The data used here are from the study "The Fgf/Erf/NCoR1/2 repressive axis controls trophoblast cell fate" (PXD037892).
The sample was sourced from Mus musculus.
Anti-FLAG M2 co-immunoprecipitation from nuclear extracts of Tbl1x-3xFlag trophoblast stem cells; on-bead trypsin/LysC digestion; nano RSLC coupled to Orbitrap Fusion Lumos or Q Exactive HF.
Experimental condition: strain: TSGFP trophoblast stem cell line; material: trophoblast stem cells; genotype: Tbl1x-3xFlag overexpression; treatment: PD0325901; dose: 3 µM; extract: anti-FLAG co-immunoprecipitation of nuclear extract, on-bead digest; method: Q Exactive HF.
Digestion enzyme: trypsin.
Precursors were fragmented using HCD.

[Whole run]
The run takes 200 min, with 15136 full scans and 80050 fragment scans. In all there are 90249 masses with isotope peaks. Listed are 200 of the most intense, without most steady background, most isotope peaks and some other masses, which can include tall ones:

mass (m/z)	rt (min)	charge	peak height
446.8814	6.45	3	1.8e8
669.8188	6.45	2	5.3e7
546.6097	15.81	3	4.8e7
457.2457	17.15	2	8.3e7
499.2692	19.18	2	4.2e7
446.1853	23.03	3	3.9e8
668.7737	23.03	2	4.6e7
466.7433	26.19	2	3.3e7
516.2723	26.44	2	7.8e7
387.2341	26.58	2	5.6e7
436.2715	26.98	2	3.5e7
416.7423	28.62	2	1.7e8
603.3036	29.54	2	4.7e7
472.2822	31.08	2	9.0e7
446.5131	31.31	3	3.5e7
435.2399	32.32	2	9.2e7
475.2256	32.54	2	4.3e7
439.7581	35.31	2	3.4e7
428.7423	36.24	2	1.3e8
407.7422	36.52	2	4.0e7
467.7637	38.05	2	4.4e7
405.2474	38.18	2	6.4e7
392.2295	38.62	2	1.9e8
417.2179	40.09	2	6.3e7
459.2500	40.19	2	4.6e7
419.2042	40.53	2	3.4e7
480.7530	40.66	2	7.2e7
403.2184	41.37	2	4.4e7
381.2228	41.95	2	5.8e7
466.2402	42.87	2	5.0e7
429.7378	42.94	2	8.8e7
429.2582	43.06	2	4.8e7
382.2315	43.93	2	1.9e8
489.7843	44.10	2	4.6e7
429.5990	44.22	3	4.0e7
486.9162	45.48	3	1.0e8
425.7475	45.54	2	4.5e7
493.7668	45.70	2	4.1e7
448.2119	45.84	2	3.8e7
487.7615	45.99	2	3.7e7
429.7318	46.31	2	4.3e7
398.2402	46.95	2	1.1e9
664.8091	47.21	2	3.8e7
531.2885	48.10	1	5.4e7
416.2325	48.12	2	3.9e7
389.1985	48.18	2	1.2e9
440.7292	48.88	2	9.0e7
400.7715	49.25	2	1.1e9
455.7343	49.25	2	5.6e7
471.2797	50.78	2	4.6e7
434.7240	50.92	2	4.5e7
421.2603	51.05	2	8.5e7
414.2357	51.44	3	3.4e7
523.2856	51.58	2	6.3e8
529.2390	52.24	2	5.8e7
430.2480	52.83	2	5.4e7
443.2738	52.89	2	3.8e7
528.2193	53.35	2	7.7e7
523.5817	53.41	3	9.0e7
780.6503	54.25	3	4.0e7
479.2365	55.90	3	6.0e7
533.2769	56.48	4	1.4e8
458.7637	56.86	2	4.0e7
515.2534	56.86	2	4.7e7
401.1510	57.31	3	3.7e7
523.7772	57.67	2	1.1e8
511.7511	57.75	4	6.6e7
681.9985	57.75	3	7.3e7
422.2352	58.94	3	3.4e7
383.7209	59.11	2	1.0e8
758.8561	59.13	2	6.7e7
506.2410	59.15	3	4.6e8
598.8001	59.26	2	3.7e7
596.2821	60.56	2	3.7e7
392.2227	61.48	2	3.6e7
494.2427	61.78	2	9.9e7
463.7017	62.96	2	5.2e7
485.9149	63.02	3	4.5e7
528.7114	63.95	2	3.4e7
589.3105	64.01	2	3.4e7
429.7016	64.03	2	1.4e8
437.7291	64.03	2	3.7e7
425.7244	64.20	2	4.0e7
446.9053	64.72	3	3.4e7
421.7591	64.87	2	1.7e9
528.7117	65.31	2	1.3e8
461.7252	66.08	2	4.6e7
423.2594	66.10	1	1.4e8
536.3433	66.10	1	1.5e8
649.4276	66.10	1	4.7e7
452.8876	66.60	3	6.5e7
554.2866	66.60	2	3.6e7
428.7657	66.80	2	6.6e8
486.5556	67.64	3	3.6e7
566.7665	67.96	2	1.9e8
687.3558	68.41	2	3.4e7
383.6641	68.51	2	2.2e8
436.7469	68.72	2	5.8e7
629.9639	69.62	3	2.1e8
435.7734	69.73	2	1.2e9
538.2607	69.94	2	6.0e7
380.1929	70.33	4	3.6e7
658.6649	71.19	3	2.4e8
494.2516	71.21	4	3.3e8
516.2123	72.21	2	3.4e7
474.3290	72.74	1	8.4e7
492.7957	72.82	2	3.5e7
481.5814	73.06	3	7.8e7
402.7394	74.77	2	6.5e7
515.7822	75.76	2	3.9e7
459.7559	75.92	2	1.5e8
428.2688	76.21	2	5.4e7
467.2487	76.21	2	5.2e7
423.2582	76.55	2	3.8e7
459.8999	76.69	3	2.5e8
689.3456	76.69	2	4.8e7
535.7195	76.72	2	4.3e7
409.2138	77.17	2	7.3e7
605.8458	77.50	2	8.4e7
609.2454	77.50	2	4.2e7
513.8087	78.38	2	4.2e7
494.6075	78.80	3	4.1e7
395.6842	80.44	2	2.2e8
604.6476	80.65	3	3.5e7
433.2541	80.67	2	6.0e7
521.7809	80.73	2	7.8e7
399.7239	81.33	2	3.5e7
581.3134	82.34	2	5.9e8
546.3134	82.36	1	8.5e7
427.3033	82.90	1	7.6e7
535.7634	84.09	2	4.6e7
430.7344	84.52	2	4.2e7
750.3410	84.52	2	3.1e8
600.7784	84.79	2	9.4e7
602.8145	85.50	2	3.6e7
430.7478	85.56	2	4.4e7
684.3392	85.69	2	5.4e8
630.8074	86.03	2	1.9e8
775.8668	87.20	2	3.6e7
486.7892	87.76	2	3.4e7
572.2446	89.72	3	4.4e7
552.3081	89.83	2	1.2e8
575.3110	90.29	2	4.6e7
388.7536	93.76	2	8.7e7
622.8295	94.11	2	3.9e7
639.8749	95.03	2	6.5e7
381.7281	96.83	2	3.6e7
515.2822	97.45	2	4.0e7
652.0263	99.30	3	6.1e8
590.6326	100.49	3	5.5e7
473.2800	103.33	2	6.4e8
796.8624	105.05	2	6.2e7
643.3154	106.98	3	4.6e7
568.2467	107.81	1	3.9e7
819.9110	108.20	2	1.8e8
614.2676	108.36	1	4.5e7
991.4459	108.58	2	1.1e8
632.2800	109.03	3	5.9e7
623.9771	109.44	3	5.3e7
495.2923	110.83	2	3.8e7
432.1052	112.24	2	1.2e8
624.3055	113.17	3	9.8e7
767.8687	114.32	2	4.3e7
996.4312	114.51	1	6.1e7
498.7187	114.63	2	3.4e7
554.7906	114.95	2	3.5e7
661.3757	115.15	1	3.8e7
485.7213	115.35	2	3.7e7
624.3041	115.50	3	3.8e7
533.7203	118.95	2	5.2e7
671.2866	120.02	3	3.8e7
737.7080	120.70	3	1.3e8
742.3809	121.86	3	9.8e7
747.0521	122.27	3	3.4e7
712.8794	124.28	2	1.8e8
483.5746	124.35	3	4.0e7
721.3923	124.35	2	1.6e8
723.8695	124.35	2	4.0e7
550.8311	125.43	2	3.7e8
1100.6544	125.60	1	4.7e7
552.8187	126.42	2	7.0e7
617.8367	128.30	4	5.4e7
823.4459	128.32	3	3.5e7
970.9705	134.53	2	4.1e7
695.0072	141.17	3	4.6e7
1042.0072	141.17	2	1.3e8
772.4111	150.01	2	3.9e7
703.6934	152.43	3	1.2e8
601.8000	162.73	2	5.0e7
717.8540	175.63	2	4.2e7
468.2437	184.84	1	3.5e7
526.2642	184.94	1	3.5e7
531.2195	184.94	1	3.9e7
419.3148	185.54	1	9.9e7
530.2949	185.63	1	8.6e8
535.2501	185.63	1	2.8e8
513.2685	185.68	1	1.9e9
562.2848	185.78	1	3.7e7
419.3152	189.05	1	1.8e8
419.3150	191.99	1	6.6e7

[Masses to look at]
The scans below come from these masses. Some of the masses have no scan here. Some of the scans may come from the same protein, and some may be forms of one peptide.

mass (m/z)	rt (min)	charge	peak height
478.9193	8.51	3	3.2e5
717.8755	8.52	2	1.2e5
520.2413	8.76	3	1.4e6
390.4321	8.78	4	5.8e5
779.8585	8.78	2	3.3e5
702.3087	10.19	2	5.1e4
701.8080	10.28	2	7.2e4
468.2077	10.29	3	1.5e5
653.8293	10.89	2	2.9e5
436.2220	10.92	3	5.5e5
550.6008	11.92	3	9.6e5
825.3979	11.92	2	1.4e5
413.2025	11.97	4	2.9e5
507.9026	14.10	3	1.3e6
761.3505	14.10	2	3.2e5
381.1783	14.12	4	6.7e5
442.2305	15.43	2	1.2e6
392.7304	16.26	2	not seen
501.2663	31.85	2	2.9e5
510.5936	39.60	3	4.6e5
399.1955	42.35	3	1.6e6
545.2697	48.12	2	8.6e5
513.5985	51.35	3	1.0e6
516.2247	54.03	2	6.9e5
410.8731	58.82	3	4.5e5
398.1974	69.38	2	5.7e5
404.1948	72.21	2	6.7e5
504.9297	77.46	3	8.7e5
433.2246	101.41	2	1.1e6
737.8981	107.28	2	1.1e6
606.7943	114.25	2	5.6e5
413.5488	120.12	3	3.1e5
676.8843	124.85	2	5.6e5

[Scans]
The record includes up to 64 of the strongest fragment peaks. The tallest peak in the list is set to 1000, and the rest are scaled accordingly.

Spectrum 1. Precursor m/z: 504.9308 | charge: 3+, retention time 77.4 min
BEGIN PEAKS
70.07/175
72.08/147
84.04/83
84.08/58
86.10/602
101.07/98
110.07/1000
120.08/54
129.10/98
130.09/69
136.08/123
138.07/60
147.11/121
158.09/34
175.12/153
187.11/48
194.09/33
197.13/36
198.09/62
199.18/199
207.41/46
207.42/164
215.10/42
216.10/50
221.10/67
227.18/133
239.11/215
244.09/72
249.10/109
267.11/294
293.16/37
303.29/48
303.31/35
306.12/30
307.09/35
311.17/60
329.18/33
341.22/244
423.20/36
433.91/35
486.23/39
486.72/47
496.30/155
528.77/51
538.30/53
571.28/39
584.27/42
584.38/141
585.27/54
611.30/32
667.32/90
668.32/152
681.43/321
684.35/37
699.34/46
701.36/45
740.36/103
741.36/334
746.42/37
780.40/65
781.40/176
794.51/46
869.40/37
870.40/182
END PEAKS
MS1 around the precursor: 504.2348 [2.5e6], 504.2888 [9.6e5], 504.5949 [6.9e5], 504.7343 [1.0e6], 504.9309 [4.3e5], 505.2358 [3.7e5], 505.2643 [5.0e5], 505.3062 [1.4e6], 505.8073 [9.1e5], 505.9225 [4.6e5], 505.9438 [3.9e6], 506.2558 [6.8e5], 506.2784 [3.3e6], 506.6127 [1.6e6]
Peptide call: TRPSEQLYYLSR
Confidence in the match: more likely than not, 75%
Fragment assignments:
y1	175.12
y4	538.30
y5	701.36
b5	571.28
b6	699.34
y1-NH3	158.09
immonium P	70.07
immonium E-H2O	84.04
immonium L/I	86.10
immonium Q	101.07
immonium Y	136.08
Probable co-eluting peptide: QSLPPGLAVK, 2+, precursor 505.31. Ions: y1 147.11, b2 216.10, b3 329.18, y6 584.38, y7 681.43, y8 794.51

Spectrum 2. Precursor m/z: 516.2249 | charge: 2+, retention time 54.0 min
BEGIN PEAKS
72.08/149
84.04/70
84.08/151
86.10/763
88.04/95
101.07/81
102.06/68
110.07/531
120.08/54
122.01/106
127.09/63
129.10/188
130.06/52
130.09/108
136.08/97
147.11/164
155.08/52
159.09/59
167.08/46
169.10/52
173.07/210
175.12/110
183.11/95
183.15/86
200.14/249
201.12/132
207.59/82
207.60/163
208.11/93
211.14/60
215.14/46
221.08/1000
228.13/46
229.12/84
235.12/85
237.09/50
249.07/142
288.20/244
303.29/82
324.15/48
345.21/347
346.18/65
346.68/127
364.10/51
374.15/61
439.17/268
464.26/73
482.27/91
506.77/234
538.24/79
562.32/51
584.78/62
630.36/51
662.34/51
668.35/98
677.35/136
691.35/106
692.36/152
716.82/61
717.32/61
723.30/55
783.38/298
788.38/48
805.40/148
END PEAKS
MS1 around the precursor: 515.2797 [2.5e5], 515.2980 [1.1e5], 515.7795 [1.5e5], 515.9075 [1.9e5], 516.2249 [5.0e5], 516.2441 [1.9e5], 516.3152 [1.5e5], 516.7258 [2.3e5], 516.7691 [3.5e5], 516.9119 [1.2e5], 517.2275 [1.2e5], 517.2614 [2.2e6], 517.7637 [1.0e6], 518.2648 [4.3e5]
Peptide call: C[Methylthio]VDWHPTK
Confidence in the match: almost certain, 99%
Fragment assignments:
y1	147.11
y3	345.21
y4	482.27
y5	668.35
y6	783.38
b2	249.07
b3	364.10
y1-H2O	129.10
y1-NH3	130.09
y4-H2O	464.26
a1	122.01
a2	221.08
int(DWH)	439.17
int(VDWH)	538.24
immonium V	72.08
immonium K-NH3	84.08
immonium D	88.04
immonium H	110.07
immonium W	159.09

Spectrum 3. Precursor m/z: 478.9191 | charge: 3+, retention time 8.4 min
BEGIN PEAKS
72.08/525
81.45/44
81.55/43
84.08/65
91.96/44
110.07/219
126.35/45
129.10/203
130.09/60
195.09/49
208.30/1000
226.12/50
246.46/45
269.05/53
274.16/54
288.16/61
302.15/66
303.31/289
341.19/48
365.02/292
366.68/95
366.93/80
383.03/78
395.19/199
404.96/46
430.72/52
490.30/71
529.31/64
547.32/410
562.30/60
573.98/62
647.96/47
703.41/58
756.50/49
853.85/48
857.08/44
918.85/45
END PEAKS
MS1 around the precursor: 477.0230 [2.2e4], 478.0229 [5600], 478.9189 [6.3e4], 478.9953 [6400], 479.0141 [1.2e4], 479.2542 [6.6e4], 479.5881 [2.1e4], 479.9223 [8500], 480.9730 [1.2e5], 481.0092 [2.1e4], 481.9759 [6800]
Peptide call: VGHHTAEGVGTNKK
Confidence in the match: highly likely, 90%
Fragment assignments:
y4	490.30
y5	547.32
y5^2	274.16
y7	703.41
b6^2	302.15
b7^2	366.68
b8^2	395.19
y1-NH3	130.09
y5-H2O	529.31
y11-H2O^2	562.30
a2	129.10
int(GH)	195.09
immonium V	72.08
immonium K-NH3	84.08
immonium H	110.07

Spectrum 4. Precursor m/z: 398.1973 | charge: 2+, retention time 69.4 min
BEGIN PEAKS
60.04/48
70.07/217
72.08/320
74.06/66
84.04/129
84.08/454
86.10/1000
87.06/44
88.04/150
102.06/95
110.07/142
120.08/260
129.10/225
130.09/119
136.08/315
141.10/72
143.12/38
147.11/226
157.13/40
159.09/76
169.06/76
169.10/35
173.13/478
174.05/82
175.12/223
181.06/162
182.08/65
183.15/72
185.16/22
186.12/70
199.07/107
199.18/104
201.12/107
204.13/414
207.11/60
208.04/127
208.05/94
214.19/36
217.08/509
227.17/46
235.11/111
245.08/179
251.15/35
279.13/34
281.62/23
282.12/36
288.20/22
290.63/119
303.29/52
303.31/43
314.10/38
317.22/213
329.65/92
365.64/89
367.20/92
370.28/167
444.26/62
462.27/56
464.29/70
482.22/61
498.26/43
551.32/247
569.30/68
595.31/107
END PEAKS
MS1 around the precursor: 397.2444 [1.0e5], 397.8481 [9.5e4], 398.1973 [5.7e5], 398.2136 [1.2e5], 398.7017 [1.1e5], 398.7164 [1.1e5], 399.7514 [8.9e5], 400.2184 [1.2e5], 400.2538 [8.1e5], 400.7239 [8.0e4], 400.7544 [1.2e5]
Peptide call: DESFLGK
Confidence in the match: almost certain, 98%
Fragment assignments:
y1	147.11
y2	204.13
y3	317.22
y4	464.29
y5	551.32
b2	245.08
y1-H2O	129.10
y1-NH3	130.09
y2-H2O	186.12
b3-H2O	314.10
a1	88.04
a2	217.08
immonium S	60.04
immonium E-H2O	84.04
immonium K-NH3	84.08
immonium L/I	86.10
immonium E	102.06
immonium F	120.08

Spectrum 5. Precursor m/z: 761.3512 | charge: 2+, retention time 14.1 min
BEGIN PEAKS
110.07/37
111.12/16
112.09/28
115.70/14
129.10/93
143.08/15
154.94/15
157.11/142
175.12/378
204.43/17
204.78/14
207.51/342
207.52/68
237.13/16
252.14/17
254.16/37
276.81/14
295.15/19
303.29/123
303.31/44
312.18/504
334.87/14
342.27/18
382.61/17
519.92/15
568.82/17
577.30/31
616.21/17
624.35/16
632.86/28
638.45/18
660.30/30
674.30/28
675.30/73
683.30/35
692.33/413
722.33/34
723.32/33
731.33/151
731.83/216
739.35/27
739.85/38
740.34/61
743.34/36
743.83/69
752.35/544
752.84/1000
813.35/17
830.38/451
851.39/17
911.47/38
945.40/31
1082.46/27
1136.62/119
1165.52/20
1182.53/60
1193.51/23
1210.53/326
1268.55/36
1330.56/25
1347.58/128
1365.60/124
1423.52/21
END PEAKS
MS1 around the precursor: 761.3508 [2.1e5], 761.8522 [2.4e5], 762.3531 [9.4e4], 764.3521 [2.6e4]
Peptide call: RPWHDGSGTSEHR
Confidence in the match: almost certain, 99%
Fragment assignments:
y1	175.12
y2	312.18
y8	830.38
y9	945.40
y10	1082.46
y11	1268.55
y12	1365.60
y12^2	683.30
b2	254.16
b4	577.30
b5	692.33
b11	1210.53
b12	1347.58
b12^2	674.30
y1-H2O	157.11
y2-NH3	295.15
y8-NH3	813.35
b2-NH3	237.13
b5-NH3	675.30
b6-H2O	731.33
b12-NH3	1330.56
a11	1182.53
precursor-H2O^2	752.35
precursor-NH3^2	752.84
immonium H	110.07
immonium R-NH3	112.09

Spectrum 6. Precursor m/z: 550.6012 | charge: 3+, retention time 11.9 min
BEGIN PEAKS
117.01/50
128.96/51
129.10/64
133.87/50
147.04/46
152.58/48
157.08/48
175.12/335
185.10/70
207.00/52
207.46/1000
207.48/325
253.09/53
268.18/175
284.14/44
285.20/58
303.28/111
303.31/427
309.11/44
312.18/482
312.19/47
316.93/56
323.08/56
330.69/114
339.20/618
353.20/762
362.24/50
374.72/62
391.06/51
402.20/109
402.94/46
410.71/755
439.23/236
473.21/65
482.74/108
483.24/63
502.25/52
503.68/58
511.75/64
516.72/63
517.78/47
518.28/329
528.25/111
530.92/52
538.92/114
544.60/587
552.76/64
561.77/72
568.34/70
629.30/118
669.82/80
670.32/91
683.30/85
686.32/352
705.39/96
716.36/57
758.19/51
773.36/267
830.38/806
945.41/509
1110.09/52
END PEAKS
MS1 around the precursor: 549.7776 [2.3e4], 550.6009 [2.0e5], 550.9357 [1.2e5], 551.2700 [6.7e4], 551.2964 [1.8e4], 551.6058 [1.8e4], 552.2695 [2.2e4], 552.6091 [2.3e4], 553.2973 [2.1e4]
Against scan 5, this peptide measures about 128.09 Da heavier. Shared peaks include scan 5's y1, y2, y8, y9 and y12^2. Moved by the same mass: scan 5's b4 to 705.39 (b5 here).
Peptide call: KRPWHDGSGTSEHR
Confidence in the match: almost certain, 99%
Fragment assignments:
y1	175.12
y2	312.18
y4	528.25
y5	629.30
y6	686.32
y7	773.36
y8	830.38
y9	945.41
y9^2	473.21
y12^2	683.30
b2	285.20
b4	568.34
b5	705.39
b5^2	353.20
b6^2	410.71
b7^2	439.23
b8^2	482.74
b10^2	561.77
b12^2	669.82
b2-NH3	268.18
b6-NH3^2	402.20
b9-H2O^2	502.25
b10-H2O^2	552.76
precursor-H2O^3	544.60
int(HD)	253.09
int(PW)	284.14
b12^2+i	670.32

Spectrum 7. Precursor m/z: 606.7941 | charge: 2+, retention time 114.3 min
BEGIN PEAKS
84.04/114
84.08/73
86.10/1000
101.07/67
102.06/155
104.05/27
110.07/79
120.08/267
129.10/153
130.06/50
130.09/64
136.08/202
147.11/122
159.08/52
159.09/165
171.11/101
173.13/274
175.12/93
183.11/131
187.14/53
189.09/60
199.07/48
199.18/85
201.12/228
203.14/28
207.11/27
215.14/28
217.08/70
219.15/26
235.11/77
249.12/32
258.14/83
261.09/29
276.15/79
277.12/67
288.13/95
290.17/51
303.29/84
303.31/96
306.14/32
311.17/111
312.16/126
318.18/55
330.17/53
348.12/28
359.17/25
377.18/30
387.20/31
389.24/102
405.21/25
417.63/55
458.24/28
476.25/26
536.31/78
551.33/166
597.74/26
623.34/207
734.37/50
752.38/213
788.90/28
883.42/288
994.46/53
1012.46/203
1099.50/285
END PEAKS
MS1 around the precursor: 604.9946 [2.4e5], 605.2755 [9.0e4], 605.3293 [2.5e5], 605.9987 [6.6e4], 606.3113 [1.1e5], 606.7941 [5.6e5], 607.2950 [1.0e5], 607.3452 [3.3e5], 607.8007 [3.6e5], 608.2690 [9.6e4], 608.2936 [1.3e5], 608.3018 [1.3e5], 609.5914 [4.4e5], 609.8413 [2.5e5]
Peptide call: LSEMESFLEK
Confidence in the match: almost certain, 99%
Fragment assignments:
y1	147.11
y2	276.15
y3	389.24
y4	536.31
y5	623.34
y6	752.38
y7	883.42
y8	1012.46
y9	1099.50
b2	201.12
b3	330.17
y1-H2O	129.10
y1-NH3	130.09
y2-H2O	258.14
y6-H2O	734.37
y8-H2O	994.46
b2-H2O	183.11
b3-H2O	312.16
a2	173.13
int(SE-CO)	189.09
int(SE-H2O)	199.07
int(SF-CO)	207.11
int(SE)	217.08
int(SF)	235.11
int(EM)	261.09
int(SEM)	348.12
immonium E-H2O	84.04
immonium K-NH3	84.08
immonium L/I	86.10
immonium E	102.06
immonium M	104.05
immonium F	120.08

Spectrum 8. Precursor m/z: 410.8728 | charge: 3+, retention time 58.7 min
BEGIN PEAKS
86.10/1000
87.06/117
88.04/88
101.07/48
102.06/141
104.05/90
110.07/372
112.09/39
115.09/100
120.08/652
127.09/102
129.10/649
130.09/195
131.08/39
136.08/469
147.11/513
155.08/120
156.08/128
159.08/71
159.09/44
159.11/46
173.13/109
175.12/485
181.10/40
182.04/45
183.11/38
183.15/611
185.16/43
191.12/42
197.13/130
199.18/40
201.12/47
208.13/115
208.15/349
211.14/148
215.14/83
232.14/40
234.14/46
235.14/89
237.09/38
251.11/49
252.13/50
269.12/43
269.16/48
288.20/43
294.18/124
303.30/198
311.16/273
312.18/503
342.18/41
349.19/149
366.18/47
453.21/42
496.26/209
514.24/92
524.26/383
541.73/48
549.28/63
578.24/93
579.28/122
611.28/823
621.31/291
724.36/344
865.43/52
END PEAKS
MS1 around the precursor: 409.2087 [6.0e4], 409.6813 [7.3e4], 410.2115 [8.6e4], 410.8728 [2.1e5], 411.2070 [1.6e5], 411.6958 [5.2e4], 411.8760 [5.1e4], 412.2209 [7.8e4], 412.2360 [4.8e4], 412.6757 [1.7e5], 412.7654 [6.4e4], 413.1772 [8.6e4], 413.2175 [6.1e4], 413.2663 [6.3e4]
Peptide call: GGPGPPFPPDHR
Confidence in the match: almost certain, 99%
Fragment assignments:
y1	175.12
y2	312.18
y4	524.26
y5	621.31
y5^2	311.16
y7	865.43
b4	269.12
b5	366.18
b4-H2O	251.11
a2	87.06
int(PGP)	252.13
int(PPF)	342.18
int(PGPP)	349.19
int(PGPPF)	496.26
immonium D	88.04
immonium H	110.07
immonium R-NH3	112.09
immonium F	120.08

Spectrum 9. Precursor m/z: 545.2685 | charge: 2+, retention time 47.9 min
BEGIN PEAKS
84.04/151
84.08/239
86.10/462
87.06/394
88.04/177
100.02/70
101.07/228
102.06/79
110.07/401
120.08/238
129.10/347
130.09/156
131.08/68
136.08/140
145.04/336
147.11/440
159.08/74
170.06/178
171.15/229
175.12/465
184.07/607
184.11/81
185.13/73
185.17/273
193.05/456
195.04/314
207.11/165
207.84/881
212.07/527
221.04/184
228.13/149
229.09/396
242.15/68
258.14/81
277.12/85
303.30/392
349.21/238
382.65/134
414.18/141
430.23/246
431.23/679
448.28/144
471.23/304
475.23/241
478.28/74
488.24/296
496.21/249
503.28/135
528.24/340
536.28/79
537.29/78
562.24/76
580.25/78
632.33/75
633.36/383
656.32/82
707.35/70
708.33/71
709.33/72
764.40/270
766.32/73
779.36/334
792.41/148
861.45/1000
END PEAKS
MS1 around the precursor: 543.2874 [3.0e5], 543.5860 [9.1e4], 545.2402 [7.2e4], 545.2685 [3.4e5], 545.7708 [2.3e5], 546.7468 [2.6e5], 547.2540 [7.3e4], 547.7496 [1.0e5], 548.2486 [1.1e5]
Peptide call: NNPMNAVTTK
Confidence in the match: almost certain, 99%
Fragment assignments:
y1	147.11
y3	349.21
y4	448.28
y6	633.36
y7	764.40
y8	861.45
y8^2	431.23
y9^2	488.24
b2	229.09
y1-H2O	129.10
y1-NH3	130.09
b2-NH3	212.07
a1	87.06
int(PMNA)	414.18
immonium K-NH3	84.08

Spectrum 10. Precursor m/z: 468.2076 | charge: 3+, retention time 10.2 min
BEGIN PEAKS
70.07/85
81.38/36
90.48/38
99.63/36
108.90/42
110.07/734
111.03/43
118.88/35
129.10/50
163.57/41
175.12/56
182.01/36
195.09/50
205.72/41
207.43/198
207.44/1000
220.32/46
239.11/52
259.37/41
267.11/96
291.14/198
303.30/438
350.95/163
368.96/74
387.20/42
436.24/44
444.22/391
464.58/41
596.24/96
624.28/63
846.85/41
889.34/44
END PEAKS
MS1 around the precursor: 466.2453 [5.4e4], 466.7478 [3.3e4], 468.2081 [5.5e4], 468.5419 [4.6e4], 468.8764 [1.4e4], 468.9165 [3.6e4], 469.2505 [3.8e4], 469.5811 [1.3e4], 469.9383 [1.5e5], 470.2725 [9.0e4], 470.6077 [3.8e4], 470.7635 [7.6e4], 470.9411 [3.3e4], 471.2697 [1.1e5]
Peptide call: HEQSGGPEHGPDR
Confidence in the match: almost certain, 99%
Fragment assignments:
y1	175.12
y3	387.20
y4	444.22
y5^2	291.14
b2	267.11
b6	596.24
y12-H2O^2	624.28
a2	239.11
int(HG)	195.09
immonium P	70.07
immonium H	110.07

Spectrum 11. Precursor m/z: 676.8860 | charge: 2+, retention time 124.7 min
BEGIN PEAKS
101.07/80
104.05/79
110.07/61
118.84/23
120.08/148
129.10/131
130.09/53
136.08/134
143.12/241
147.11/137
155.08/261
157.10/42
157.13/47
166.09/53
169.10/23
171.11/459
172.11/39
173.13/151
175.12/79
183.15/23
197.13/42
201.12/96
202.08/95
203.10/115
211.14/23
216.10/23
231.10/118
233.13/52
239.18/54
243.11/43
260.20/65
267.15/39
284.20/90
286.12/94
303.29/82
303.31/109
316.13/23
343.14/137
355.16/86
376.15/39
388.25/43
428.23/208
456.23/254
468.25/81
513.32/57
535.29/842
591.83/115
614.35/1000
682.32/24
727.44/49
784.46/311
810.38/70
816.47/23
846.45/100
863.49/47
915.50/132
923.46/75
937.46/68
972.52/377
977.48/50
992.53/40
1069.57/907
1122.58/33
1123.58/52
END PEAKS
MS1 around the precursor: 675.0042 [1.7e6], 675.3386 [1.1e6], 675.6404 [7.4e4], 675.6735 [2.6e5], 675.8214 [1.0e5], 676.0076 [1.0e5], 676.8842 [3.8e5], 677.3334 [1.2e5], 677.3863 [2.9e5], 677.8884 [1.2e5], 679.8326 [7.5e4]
Peptide call: AVIPGMGIPEQLK
Confidence in the match: almost certain, 99%
Fragment assignments:
y1	147.11
y2	260.20
y3	388.25
y5	614.35
y6	727.44
y7	784.46
y8	915.50
y9	972.52
y10	1069.57
y10^2	535.29
y11^2	591.83
b2	171.11
b3	284.20
y1-H2O	129.10
y1-NH3	130.09
a2	143.12
int(PG)	155.08
int(IP-CO)	183.15
int(IP)	211.14
int(PGM)	286.12
int(PGMG)	343.14
int(PEQ)	355.16
int(PGMGI)	456.23
int(IPEQ)	468.25
immonium Q	101.07
immonium M	104.05

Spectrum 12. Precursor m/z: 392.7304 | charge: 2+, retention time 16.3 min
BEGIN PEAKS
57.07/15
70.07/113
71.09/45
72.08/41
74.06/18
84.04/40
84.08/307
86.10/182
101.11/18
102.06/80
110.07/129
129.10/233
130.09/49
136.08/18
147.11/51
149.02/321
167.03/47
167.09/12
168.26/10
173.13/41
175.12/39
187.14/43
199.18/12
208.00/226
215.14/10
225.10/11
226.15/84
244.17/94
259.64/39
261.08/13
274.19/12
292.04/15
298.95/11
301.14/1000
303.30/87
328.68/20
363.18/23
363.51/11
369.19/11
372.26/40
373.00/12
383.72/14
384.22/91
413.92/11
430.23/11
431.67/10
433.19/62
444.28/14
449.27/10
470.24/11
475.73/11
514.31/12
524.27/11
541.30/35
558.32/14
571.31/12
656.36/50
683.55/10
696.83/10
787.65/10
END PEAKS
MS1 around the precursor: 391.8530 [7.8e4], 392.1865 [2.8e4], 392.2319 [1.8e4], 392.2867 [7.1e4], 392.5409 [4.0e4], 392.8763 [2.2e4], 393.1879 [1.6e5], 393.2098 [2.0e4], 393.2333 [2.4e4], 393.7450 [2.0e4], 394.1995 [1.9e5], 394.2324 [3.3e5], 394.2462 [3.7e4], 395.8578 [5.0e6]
Peptide call: KPDSLPK
Confidence in the match: highly likely, 95%
Fragment assignments:
y1	147.11
y2	244.17
y4	444.28
y6	656.36
y6^2	328.68
b2	226.15
b5	541.30
y1-H2O	129.10
y1-NH3	130.09
b5-NH3	524.27
a1	101.11
precursor-H2O^2	383.72
precursor-NH3^2	384.22
immonium P	70.07
immonium K-NH3	84.08
immonium L/I	86.10

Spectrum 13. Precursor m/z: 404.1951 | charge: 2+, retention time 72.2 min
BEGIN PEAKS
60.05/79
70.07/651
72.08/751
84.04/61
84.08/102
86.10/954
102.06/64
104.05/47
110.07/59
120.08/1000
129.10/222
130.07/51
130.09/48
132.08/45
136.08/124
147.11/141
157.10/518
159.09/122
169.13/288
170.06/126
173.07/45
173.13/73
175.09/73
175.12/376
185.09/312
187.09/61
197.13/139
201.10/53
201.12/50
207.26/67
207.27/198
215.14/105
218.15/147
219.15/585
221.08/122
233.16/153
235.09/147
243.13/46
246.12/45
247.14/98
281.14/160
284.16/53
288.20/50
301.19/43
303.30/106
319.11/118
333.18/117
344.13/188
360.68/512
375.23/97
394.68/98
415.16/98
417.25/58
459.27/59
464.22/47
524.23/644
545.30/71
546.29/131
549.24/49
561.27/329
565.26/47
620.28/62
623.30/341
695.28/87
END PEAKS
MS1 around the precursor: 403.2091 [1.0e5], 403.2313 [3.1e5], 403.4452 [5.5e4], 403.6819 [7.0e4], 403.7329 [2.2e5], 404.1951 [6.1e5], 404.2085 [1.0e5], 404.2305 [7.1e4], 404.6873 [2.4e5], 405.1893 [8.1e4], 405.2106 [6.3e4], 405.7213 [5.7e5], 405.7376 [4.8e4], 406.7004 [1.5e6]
Peptide call: SPVC[Methylthio]SLR
Confidence in the match: almost certain, 99%
Fragment assignments:
y1	175.12
y2	288.20
y3	375.23
y4	524.23
y5	623.30
y6^2	360.68
b2	185.09
b3	284.16
a1	60.05
a2	157.10
int(PV-CO)	169.13
int(SL-CO)	173.13
int(PV)	197.13
int(SL)	201.12
immonium P	70.07
immonium V	72.08
immonium L/I	86.10

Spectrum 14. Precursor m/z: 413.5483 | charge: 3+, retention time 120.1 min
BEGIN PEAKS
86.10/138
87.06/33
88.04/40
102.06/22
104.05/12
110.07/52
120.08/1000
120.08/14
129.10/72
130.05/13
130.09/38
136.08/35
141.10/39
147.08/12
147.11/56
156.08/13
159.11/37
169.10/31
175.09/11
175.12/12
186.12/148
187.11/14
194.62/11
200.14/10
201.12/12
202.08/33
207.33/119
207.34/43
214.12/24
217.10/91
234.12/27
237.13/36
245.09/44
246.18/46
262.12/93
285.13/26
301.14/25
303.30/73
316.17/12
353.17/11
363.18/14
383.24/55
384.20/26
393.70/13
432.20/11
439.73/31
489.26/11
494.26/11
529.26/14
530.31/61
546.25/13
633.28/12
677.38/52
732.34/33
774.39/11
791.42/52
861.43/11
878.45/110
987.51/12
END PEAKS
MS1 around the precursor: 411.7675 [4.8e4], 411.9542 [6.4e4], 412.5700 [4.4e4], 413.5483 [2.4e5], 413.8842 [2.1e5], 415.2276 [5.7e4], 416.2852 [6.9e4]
Peptide call: FNVSNFFHVK
Confidence in the match: almost certain, 99%
Fragment assignments:
y1	147.11
y2	246.18
y3	383.24
y4	530.31
y5	677.38
y6	791.42
y7	878.45
y7^2	439.73
y8^2	489.26
b2	262.12
y1-H2O	129.10
y1-NH3	130.09
y6-NH3	774.39
y7-NH3	861.43
b2-NH3	245.09
a2	234.12
int(VS-CO)	159.11
int(VS-H2O)	169.10
int(NV-CO)	186.12
int(VS)	187.11
int(SN)	202.08
int(NV)	214.12
int(HV)	237.13
int(FH)	285.13
int(FHV)	384.20
int(FFH)	432.20
int(NFFH)	546.25
immonium N	87.06
immonium H	110.07
immonium F	120.08

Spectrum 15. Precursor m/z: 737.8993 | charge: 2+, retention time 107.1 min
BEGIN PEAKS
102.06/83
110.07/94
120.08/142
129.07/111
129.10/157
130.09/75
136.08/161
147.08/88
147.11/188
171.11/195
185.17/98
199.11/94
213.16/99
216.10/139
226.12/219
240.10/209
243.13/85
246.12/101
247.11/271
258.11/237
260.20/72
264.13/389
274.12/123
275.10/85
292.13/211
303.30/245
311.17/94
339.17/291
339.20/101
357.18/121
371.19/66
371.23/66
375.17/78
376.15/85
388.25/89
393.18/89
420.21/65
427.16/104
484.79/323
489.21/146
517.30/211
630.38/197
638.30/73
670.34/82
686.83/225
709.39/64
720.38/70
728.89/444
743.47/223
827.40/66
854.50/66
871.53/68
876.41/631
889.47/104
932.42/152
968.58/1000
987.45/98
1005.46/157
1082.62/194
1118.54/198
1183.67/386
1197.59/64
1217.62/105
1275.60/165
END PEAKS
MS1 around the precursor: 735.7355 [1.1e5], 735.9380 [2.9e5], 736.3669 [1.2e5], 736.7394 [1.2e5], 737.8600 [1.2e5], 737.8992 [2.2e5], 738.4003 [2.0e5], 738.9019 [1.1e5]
Peptide call: QYTNPQLLEQLK
Confidence in the match: almost certain, 99%
Fragment assignments:
y1	147.11
y2	260.20
y3	388.25
y4	517.30
y5	630.38
y6	743.47
y7	871.53
y8	968.58
y8^2	484.79
y9	1082.62
y10	1183.67
b2	292.13
b3	393.18
y1-H2O	129.10
y1-NH3	130.09
y3-NH3	371.23
y7-NH3	854.50
b2-H2O	274.12
b2-NH3	275.10
b3-H2O	375.17
b3-NH3	376.15
b4-H2O	489.21
b7-H2O	827.40
b10-H2O	1197.59
a2	264.13
precursor-H2O^2	728.89
int(TN)	216.10
int(PQ)	226.12
int(EQ-H2O)	240.10
int(LE)	243.13
int(EQ)	258.11
int(PQL)	339.20
int(LEQ)	371.19
int(PQLLEQ)	709.39
immonium E	102.06
immonium Y	136.08

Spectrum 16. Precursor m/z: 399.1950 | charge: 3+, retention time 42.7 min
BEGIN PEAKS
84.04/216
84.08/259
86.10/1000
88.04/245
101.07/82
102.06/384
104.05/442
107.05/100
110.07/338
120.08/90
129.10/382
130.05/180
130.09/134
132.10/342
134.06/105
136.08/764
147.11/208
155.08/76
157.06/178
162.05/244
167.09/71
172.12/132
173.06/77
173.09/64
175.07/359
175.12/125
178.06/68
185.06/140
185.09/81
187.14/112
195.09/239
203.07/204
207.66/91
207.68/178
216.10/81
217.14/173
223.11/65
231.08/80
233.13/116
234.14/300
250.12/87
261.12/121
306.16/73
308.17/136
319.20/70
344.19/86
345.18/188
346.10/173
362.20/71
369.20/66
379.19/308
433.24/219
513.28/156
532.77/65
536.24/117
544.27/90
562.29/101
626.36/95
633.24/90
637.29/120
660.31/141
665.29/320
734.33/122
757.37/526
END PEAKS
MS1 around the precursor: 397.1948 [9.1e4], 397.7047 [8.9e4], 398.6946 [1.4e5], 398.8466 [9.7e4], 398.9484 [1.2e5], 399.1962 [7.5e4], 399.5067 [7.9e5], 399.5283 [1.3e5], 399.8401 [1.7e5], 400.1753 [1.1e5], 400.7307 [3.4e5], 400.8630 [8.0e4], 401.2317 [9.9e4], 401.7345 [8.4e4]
Peptide call: MIGHPPQEMR
Confidence in the match: more likely than not, 75%
Fragment assignments:
y1	175.12
y2	306.16
y5	660.31
y6	757.37
y6^2	379.19
y9^2	532.77
a2	217.14
int(IGH)	308.17
immonium E-H2O	84.04
immonium L/I	86.10
immonium Q	101.07
immonium E	102.06
immonium M	104.05
immonium H	110.07

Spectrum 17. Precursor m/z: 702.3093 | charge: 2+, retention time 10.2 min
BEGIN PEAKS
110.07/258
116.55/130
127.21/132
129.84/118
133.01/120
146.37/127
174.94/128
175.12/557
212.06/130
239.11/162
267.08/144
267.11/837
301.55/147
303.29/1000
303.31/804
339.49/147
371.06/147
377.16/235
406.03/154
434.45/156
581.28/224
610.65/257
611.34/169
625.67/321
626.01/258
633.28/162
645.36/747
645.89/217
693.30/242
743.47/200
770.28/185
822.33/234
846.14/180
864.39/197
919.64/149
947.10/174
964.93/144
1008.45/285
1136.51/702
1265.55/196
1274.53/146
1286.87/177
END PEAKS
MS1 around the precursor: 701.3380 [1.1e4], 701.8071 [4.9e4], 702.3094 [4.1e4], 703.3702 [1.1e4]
Peptide call: HEQSGGPEHGPDR isolated at M+1
Confidence in the match: almost certain, 99%
Fragment assignments:
y1	175.12
y5	581.28
y8	864.39
y10	1008.45
y11	1136.51
y12	1265.55
y12^2	633.28
b2	267.11
b7	693.30
b8	822.33
b3-H2O	377.16
a2	239.11
immonium H	110.07

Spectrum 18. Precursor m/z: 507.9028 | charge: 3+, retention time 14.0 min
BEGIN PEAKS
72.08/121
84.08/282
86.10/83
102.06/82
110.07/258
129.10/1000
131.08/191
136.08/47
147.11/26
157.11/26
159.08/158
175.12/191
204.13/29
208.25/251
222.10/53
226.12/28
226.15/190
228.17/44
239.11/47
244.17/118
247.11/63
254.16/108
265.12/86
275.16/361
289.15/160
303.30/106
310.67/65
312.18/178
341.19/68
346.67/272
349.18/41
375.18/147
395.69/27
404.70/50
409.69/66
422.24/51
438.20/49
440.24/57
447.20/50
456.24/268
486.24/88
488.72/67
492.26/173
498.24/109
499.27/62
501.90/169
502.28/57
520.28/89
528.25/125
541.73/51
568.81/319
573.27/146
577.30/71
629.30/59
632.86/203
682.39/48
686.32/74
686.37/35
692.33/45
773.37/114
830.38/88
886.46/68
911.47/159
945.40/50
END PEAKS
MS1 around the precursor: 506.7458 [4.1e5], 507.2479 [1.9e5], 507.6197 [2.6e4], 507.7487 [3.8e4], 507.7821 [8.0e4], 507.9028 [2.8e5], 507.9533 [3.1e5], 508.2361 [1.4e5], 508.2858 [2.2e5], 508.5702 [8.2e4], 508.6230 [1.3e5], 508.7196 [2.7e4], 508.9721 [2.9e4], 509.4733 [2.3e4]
Same neutral mass as scan 5, at another charge and at about the same time. The peaks in common include that scan's b2, b4, b5, y1, y2, y8 and y9.
Peptide call: RPWHDGSGTSEHR
Confidence in the match: almost certain, 99%
Fragment assignments:
y1	175.12
y2	312.18
y4	528.25
y5	629.30
y6	686.32
y8	830.38
y9	945.40
y10^2	541.73
b2	254.16
b3	440.24
b4	577.30
b4^2	289.15
b5	692.33
b5^2	346.67
b6^2	375.18
b8^2	447.20
y1-H2O	157.11
b7-H2O^2	409.69
b8-H2O^2	438.20
b9-H2O^2	488.72
precursor-H2O^3	501.90
immonium E	102.06
immonium H	110.07
Probable co-eluting peptide: SAVKPKPQLSHSSR, 3+, precursor 507.95. Ions: b2 159.08, y3 349.18, y4 486.24, y5 573.27, y8 911.47

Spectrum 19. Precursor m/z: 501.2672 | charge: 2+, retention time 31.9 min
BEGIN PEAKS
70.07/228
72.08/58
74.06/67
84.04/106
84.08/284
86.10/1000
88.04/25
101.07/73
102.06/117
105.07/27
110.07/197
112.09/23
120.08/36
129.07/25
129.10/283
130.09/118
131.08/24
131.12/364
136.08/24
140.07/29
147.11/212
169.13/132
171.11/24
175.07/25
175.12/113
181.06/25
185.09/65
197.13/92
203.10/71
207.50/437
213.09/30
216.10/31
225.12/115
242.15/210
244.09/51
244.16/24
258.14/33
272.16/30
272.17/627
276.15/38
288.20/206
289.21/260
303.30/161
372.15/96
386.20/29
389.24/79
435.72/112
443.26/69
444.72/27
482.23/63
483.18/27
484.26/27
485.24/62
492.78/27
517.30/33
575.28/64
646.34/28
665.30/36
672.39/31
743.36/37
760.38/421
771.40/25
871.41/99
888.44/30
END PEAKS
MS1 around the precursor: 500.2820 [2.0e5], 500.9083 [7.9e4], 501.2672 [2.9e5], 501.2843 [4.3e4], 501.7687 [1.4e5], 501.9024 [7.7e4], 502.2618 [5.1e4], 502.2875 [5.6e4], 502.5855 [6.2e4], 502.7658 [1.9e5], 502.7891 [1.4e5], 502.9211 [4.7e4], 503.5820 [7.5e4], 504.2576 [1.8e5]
Peptide call: LQNEQLEK
Confidence in the match: almost certain, 99%
Fragment assignments:
y1	147.11
y2	276.15
y3	389.24
y4	517.30
y5	646.34
y6	760.38
y7	888.44
y7^2	444.72
b2	242.15
b4	485.24
y1-H2O	129.10
y1-NH3	130.09
y2-H2O	258.14
y6-NH3	743.36
y7-NH3	871.41
y7-H2O^2	435.72
b2-NH3	225.12
int(QNE)	372.15
immonium E-H2O	84.04
immonium K-NH3	84.08
immonium L/I	86.10
immonium Q	101.07
immonium E	102.06

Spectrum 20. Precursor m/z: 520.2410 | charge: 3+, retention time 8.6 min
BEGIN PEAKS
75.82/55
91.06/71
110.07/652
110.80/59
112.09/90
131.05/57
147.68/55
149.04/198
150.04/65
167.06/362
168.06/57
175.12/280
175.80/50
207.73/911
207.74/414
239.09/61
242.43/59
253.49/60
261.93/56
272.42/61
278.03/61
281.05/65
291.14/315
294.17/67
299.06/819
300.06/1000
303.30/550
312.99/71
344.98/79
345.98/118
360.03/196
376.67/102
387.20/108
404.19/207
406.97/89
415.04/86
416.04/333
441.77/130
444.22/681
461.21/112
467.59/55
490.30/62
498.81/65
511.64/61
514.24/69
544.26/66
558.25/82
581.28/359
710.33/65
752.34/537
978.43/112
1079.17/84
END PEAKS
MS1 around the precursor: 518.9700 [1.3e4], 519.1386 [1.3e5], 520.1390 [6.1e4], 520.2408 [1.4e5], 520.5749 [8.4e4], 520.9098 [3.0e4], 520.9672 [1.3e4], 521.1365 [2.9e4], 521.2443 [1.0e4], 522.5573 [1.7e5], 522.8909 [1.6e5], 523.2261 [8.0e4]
Against scan 10, the neutral mass is about 156.10 Da heavier. The peaks in common include that scan's y1, y3, y4 and y5^2. Shifted by that mass: scan 10's b6 to 752.34 (b7 here).
Peptide call: RHEQSGGPEHGPDR
Confidence in the match: almost certain, 99%
Fragment assignments:
y1	175.12
y3	387.20
y4	444.22
y5	581.28
y5^2	291.14
y6	710.33
y7^2	404.19
y9^2	461.21
b2	294.17
b7	752.34
b7^2	376.67
b9	978.43
b10^2	558.25
precursor-H2O^3	514.24
immonium H	110.07
immonium R-NH3	112.09

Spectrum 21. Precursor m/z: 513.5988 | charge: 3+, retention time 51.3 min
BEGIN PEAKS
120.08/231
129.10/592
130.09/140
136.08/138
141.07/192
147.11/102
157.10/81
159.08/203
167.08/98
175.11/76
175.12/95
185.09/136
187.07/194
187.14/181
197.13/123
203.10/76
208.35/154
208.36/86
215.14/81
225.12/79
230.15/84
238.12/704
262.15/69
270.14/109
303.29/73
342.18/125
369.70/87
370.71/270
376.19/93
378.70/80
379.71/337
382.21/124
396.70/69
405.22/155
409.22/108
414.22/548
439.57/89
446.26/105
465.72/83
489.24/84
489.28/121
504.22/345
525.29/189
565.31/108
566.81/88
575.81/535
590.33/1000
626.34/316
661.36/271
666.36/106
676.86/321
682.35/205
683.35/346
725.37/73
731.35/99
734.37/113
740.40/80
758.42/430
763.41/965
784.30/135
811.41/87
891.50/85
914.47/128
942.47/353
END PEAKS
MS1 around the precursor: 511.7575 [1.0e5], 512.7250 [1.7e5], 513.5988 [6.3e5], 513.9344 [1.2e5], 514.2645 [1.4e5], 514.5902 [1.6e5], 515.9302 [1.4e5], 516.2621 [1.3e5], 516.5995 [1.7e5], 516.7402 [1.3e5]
Peptide call: ADTTTGTKPTGVFSR
Confidence in the match: almost certain, 99%
Fragment assignments:
y1	175.12
y2	262.15
y3	409.22
y5	565.31
y6	666.36
y7	763.41
y7^2	382.21
y8	891.50
y8^2	446.26
y10^2	525.29
y11^2	575.81
y12^2	626.34
y13^2	676.86
y14^2	734.37
b2	187.07
y11-H2O^2	566.81
y14-H2O^2	725.37
a2	159.08
immonium F	120.08

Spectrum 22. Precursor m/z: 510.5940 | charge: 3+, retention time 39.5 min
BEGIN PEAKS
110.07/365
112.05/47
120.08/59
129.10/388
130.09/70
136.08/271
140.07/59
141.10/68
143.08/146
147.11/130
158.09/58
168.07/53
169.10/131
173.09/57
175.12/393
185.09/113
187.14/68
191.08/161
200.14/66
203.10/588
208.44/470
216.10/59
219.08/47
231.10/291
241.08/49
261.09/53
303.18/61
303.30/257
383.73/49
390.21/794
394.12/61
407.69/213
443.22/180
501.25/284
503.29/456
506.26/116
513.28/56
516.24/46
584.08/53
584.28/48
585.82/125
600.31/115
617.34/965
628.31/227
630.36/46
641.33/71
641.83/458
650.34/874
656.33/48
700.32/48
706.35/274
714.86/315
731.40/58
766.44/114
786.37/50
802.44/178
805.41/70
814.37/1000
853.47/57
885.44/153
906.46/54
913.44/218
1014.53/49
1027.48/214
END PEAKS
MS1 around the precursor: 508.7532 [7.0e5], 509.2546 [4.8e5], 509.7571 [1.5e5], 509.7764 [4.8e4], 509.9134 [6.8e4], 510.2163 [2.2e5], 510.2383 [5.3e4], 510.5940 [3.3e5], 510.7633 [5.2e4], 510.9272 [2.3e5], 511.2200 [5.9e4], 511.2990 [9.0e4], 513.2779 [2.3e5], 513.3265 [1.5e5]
Peptide call: TEERPSNVNISQR
Confidence in the match: almost certain, 99%
Fragment assignments:
y1	175.12
y2	303.18
y3	390.21
y4	503.29
y5	617.34
y9	1014.53
y10^2	585.82
y11^2	650.34
y12^2	714.86
b2	231.10
b4	516.24
b6	700.32
b7	814.37
b7^2	407.69
b8	913.44
b9	1027.48
y1-NH3	158.09
y5-NH3	600.31
y11-H2O^2	641.33
y11-NH3^2	641.83
y12-NH3^2	706.35
a2	203.10
a7	786.37
a8	885.44
int(PS)	185.09
int(SQ)	216.10
int(NISQ)	443.22

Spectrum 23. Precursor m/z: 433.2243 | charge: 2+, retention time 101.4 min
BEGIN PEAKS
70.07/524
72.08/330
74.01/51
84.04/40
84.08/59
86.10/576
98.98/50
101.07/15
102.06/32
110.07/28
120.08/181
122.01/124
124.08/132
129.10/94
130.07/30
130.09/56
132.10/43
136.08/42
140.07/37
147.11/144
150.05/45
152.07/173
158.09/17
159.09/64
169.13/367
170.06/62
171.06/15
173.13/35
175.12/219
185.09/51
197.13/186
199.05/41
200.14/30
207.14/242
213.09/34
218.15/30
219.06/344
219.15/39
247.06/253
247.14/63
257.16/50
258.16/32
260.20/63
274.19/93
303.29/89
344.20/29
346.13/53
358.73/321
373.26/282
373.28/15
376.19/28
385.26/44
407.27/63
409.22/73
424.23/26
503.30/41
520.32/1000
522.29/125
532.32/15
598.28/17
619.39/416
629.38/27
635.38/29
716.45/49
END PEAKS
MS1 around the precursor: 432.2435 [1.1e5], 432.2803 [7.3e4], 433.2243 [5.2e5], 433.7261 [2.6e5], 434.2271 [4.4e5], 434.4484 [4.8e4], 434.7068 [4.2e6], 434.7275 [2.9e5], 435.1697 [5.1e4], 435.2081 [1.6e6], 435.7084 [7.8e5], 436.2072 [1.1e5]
Peptide call: C[Methylthio]PVFVVR
Confidence in the match: almost certain, 99%
Fragment assignments:
y1	175.12
y2	274.19
y3	373.26
y4	520.32
y5	619.39
y6	716.45
y6^2	358.73
b2	247.06
b3	346.13
y1-NH3	158.09
y2-NH3	257.16
y4-NH3	503.30
a1	122.01
a2	219.06
int(PV-CO)	169.13
int(PV)	197.13
int(VF-CO)	219.15
int(VF)	247.14
int(PVF)	344.20
immonium P	70.07
immonium V	72.08
immonium F	120.08

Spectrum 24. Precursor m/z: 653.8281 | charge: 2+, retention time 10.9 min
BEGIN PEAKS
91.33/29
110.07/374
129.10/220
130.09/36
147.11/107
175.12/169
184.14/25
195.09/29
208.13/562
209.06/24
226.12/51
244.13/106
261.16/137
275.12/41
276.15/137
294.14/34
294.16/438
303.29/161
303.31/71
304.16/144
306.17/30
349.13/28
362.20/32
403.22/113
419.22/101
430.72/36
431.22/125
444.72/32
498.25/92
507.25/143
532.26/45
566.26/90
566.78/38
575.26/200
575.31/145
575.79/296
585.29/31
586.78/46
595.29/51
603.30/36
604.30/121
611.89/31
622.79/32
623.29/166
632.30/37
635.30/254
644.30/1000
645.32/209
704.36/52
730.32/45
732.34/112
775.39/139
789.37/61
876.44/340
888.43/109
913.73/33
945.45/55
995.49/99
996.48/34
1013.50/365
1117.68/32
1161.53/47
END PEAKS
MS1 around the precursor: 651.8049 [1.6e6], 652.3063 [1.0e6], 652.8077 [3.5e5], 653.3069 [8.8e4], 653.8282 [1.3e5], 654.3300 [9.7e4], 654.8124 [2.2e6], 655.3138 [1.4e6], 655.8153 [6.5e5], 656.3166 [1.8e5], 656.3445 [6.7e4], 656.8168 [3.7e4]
Compared with scan 3, this peptide measures about 128.09 Da lighter. Moved by the same mass: scan 3's y4 to 362.20 (y3 here), y5 to 419.22 (y4 here), y7 to 575.31 (y6 here).
Peptide call: VGHHTAEGVGTNK
Confidence in the match: almost certain, 99%
Fragment assignments:
y1	147.11
y2	261.16
y3	362.20
y4	419.22
y6	575.31
y7	704.36
y8	775.39
y9	876.44
y10	1013.50
y10^2	507.25
y11^2	575.79
y12^2	604.30
b3	294.16
b4	431.22
b5	532.26
b6	603.30
b7	732.34
b8	789.37
b9	888.43
b9^2	444.72
b10	945.45
y1-NH3	130.09
y2-NH3	244.13
y10-H2O	995.49
y10-NH3	996.48
y10-H2O^2	498.25
y11-H2O^2	566.78
y12-H2O^2	595.29
b3-H2O	276.15
b6-H2O	585.29
a2	129.10
a4	403.22
int(GH)	195.09
int(HH)	275.12
immonium H	110.07

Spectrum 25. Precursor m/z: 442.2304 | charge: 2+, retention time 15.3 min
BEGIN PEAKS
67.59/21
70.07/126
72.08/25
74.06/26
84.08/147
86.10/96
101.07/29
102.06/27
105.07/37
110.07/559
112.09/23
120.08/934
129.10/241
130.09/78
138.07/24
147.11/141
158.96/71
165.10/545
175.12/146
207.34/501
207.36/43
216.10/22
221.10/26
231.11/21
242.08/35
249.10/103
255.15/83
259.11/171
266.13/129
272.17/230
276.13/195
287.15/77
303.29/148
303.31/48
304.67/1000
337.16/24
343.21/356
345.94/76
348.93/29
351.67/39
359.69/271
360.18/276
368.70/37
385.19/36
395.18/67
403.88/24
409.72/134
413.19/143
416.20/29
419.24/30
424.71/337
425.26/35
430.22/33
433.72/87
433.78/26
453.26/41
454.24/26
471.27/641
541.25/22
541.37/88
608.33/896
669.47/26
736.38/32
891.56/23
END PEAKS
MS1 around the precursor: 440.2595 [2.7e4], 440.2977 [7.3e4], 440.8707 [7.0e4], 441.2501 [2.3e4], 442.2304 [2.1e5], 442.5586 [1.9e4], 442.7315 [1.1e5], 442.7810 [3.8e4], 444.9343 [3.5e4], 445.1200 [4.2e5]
Peptide call: FQHQAPR
Confidence in the match: almost certain, 99%
Fragment assignments:
y1	175.12
y2	272.17
y3	343.21
y4	471.27
y5	608.33
y5^2	304.67
y6	736.38
y6^2	368.70
b2	276.13
b3	413.19
b4	541.25
y2-NH3	255.15
y4-H2O	453.26
y4-NH3	454.24
y6-NH3^2	360.18
b2-NH3	259.11
b3-H2O	395.18
precursor-NH3^2	433.72
int(QH)	266.13
int(HQA)	337.16
immonium P	70.07
immonium Q	101.07
immonium H	110.07
immonium R-NH3	112.09
immonium F	120.08

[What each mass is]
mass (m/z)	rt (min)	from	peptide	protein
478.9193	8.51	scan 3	VGHHTAEGVGTNKK	Stau1
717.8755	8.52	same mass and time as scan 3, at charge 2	VGHHTAEGVGTNKK	Stau1
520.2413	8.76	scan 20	RHEQSGGPEHGPDR	Wdr33
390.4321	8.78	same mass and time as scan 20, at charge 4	RHEQSGGPEHGPDR	Wdr33
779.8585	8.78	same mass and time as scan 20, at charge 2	RHEQSGGPEHGPDR	Wdr33
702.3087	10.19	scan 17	HEQSGGPEHGPDR isolated at M+1	Wdr33
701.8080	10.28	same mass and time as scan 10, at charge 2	HEQSGGPEHGPDR	Wdr33
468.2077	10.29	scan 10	HEQSGGPEHGPDR	Wdr33
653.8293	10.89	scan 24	VGHHTAEGVGTNK	Stau1
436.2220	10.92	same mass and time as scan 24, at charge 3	VGHHTAEGVGTNK	Stau1
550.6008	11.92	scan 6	KRPWHDGSGTSEHR	Wdr33
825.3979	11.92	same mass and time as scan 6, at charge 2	KRPWHDGSGTSEHR	Wdr33
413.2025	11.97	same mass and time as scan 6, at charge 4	KRPWHDGSGTSEHR	Wdr33
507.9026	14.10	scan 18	RPWHDGSGTSEHR	Wdr33
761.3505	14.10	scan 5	RPWHDGSGTSEHR	Wdr33
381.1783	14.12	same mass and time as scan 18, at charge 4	RPWHDGSGTSEHR	Wdr33
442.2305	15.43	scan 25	FQHQAPR	Wdr33
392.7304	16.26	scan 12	KPDSLPK	Uncharacterized protein C19orf47 homolog (Q8R3Y5)
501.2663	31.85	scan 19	LQNEQLEK	Tpr
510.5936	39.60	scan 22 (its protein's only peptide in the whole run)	TEERPSNVNISQR	Pms2 (rests on one peptide)
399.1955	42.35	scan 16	MIGHPPQEMR (uncertain)	Wdr33, if the peptide is right
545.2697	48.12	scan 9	NNPMNAVTTK	Wdr33
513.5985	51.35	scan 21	ADTTTGTKPTGVFSR	Uncharacterized protein C19orf47 homolog (Q8R3Y5)
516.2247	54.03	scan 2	C[Methylthio]VDWHPTK	Wdr33
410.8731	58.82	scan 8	GGPGPPFPPDHR	Wdr33
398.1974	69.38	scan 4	DESFLGK	Parvb
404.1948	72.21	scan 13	SPVC[Methylthio]SLR	Exosc5
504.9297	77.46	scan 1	TRPSEQLYYLSR (uncertain)	Stau1, if the peptide is right
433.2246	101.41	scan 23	C[Methylthio]PVFVVR	Wdr33
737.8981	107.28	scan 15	QYTNPQLLEQLK	Wdr33
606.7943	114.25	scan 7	LSEMESFLEK	Mphosph10
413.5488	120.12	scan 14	FNVSNFFHVK	Ppil2
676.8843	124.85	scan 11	AVIPGMGIPEQLK	Wdr33

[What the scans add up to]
- Scans 2, 5, 6, 8, 9, 10, 11, 15, 17, 18, 20, 23 and 25: 11 peptides of pre-mRNA 3' end processing protein WDR33 (Wdr33, Q8K4P0). These scans cover residues 17-23, 100-109, 120-126, 249-256, 439-451, 549-560, 968-981, 1041-1052 and 1226-1239 of its 1330 residues. Scan 16 may belong here too.
- Scans 3 and 24: 2 peptides of Double-stranded RNA-binding protein Staufen homolog 1 (Stau1, Q9Z108). These scans cover residues 235-248 of its 487 residues. Scan 1 may belong here too.
- Scans 12 and 21: 2 peptides of Uncharacterized protein C19orf47 homolog (Q8R3Y5). These scans cover residues 240-254 and 334-340 of its 413 residues.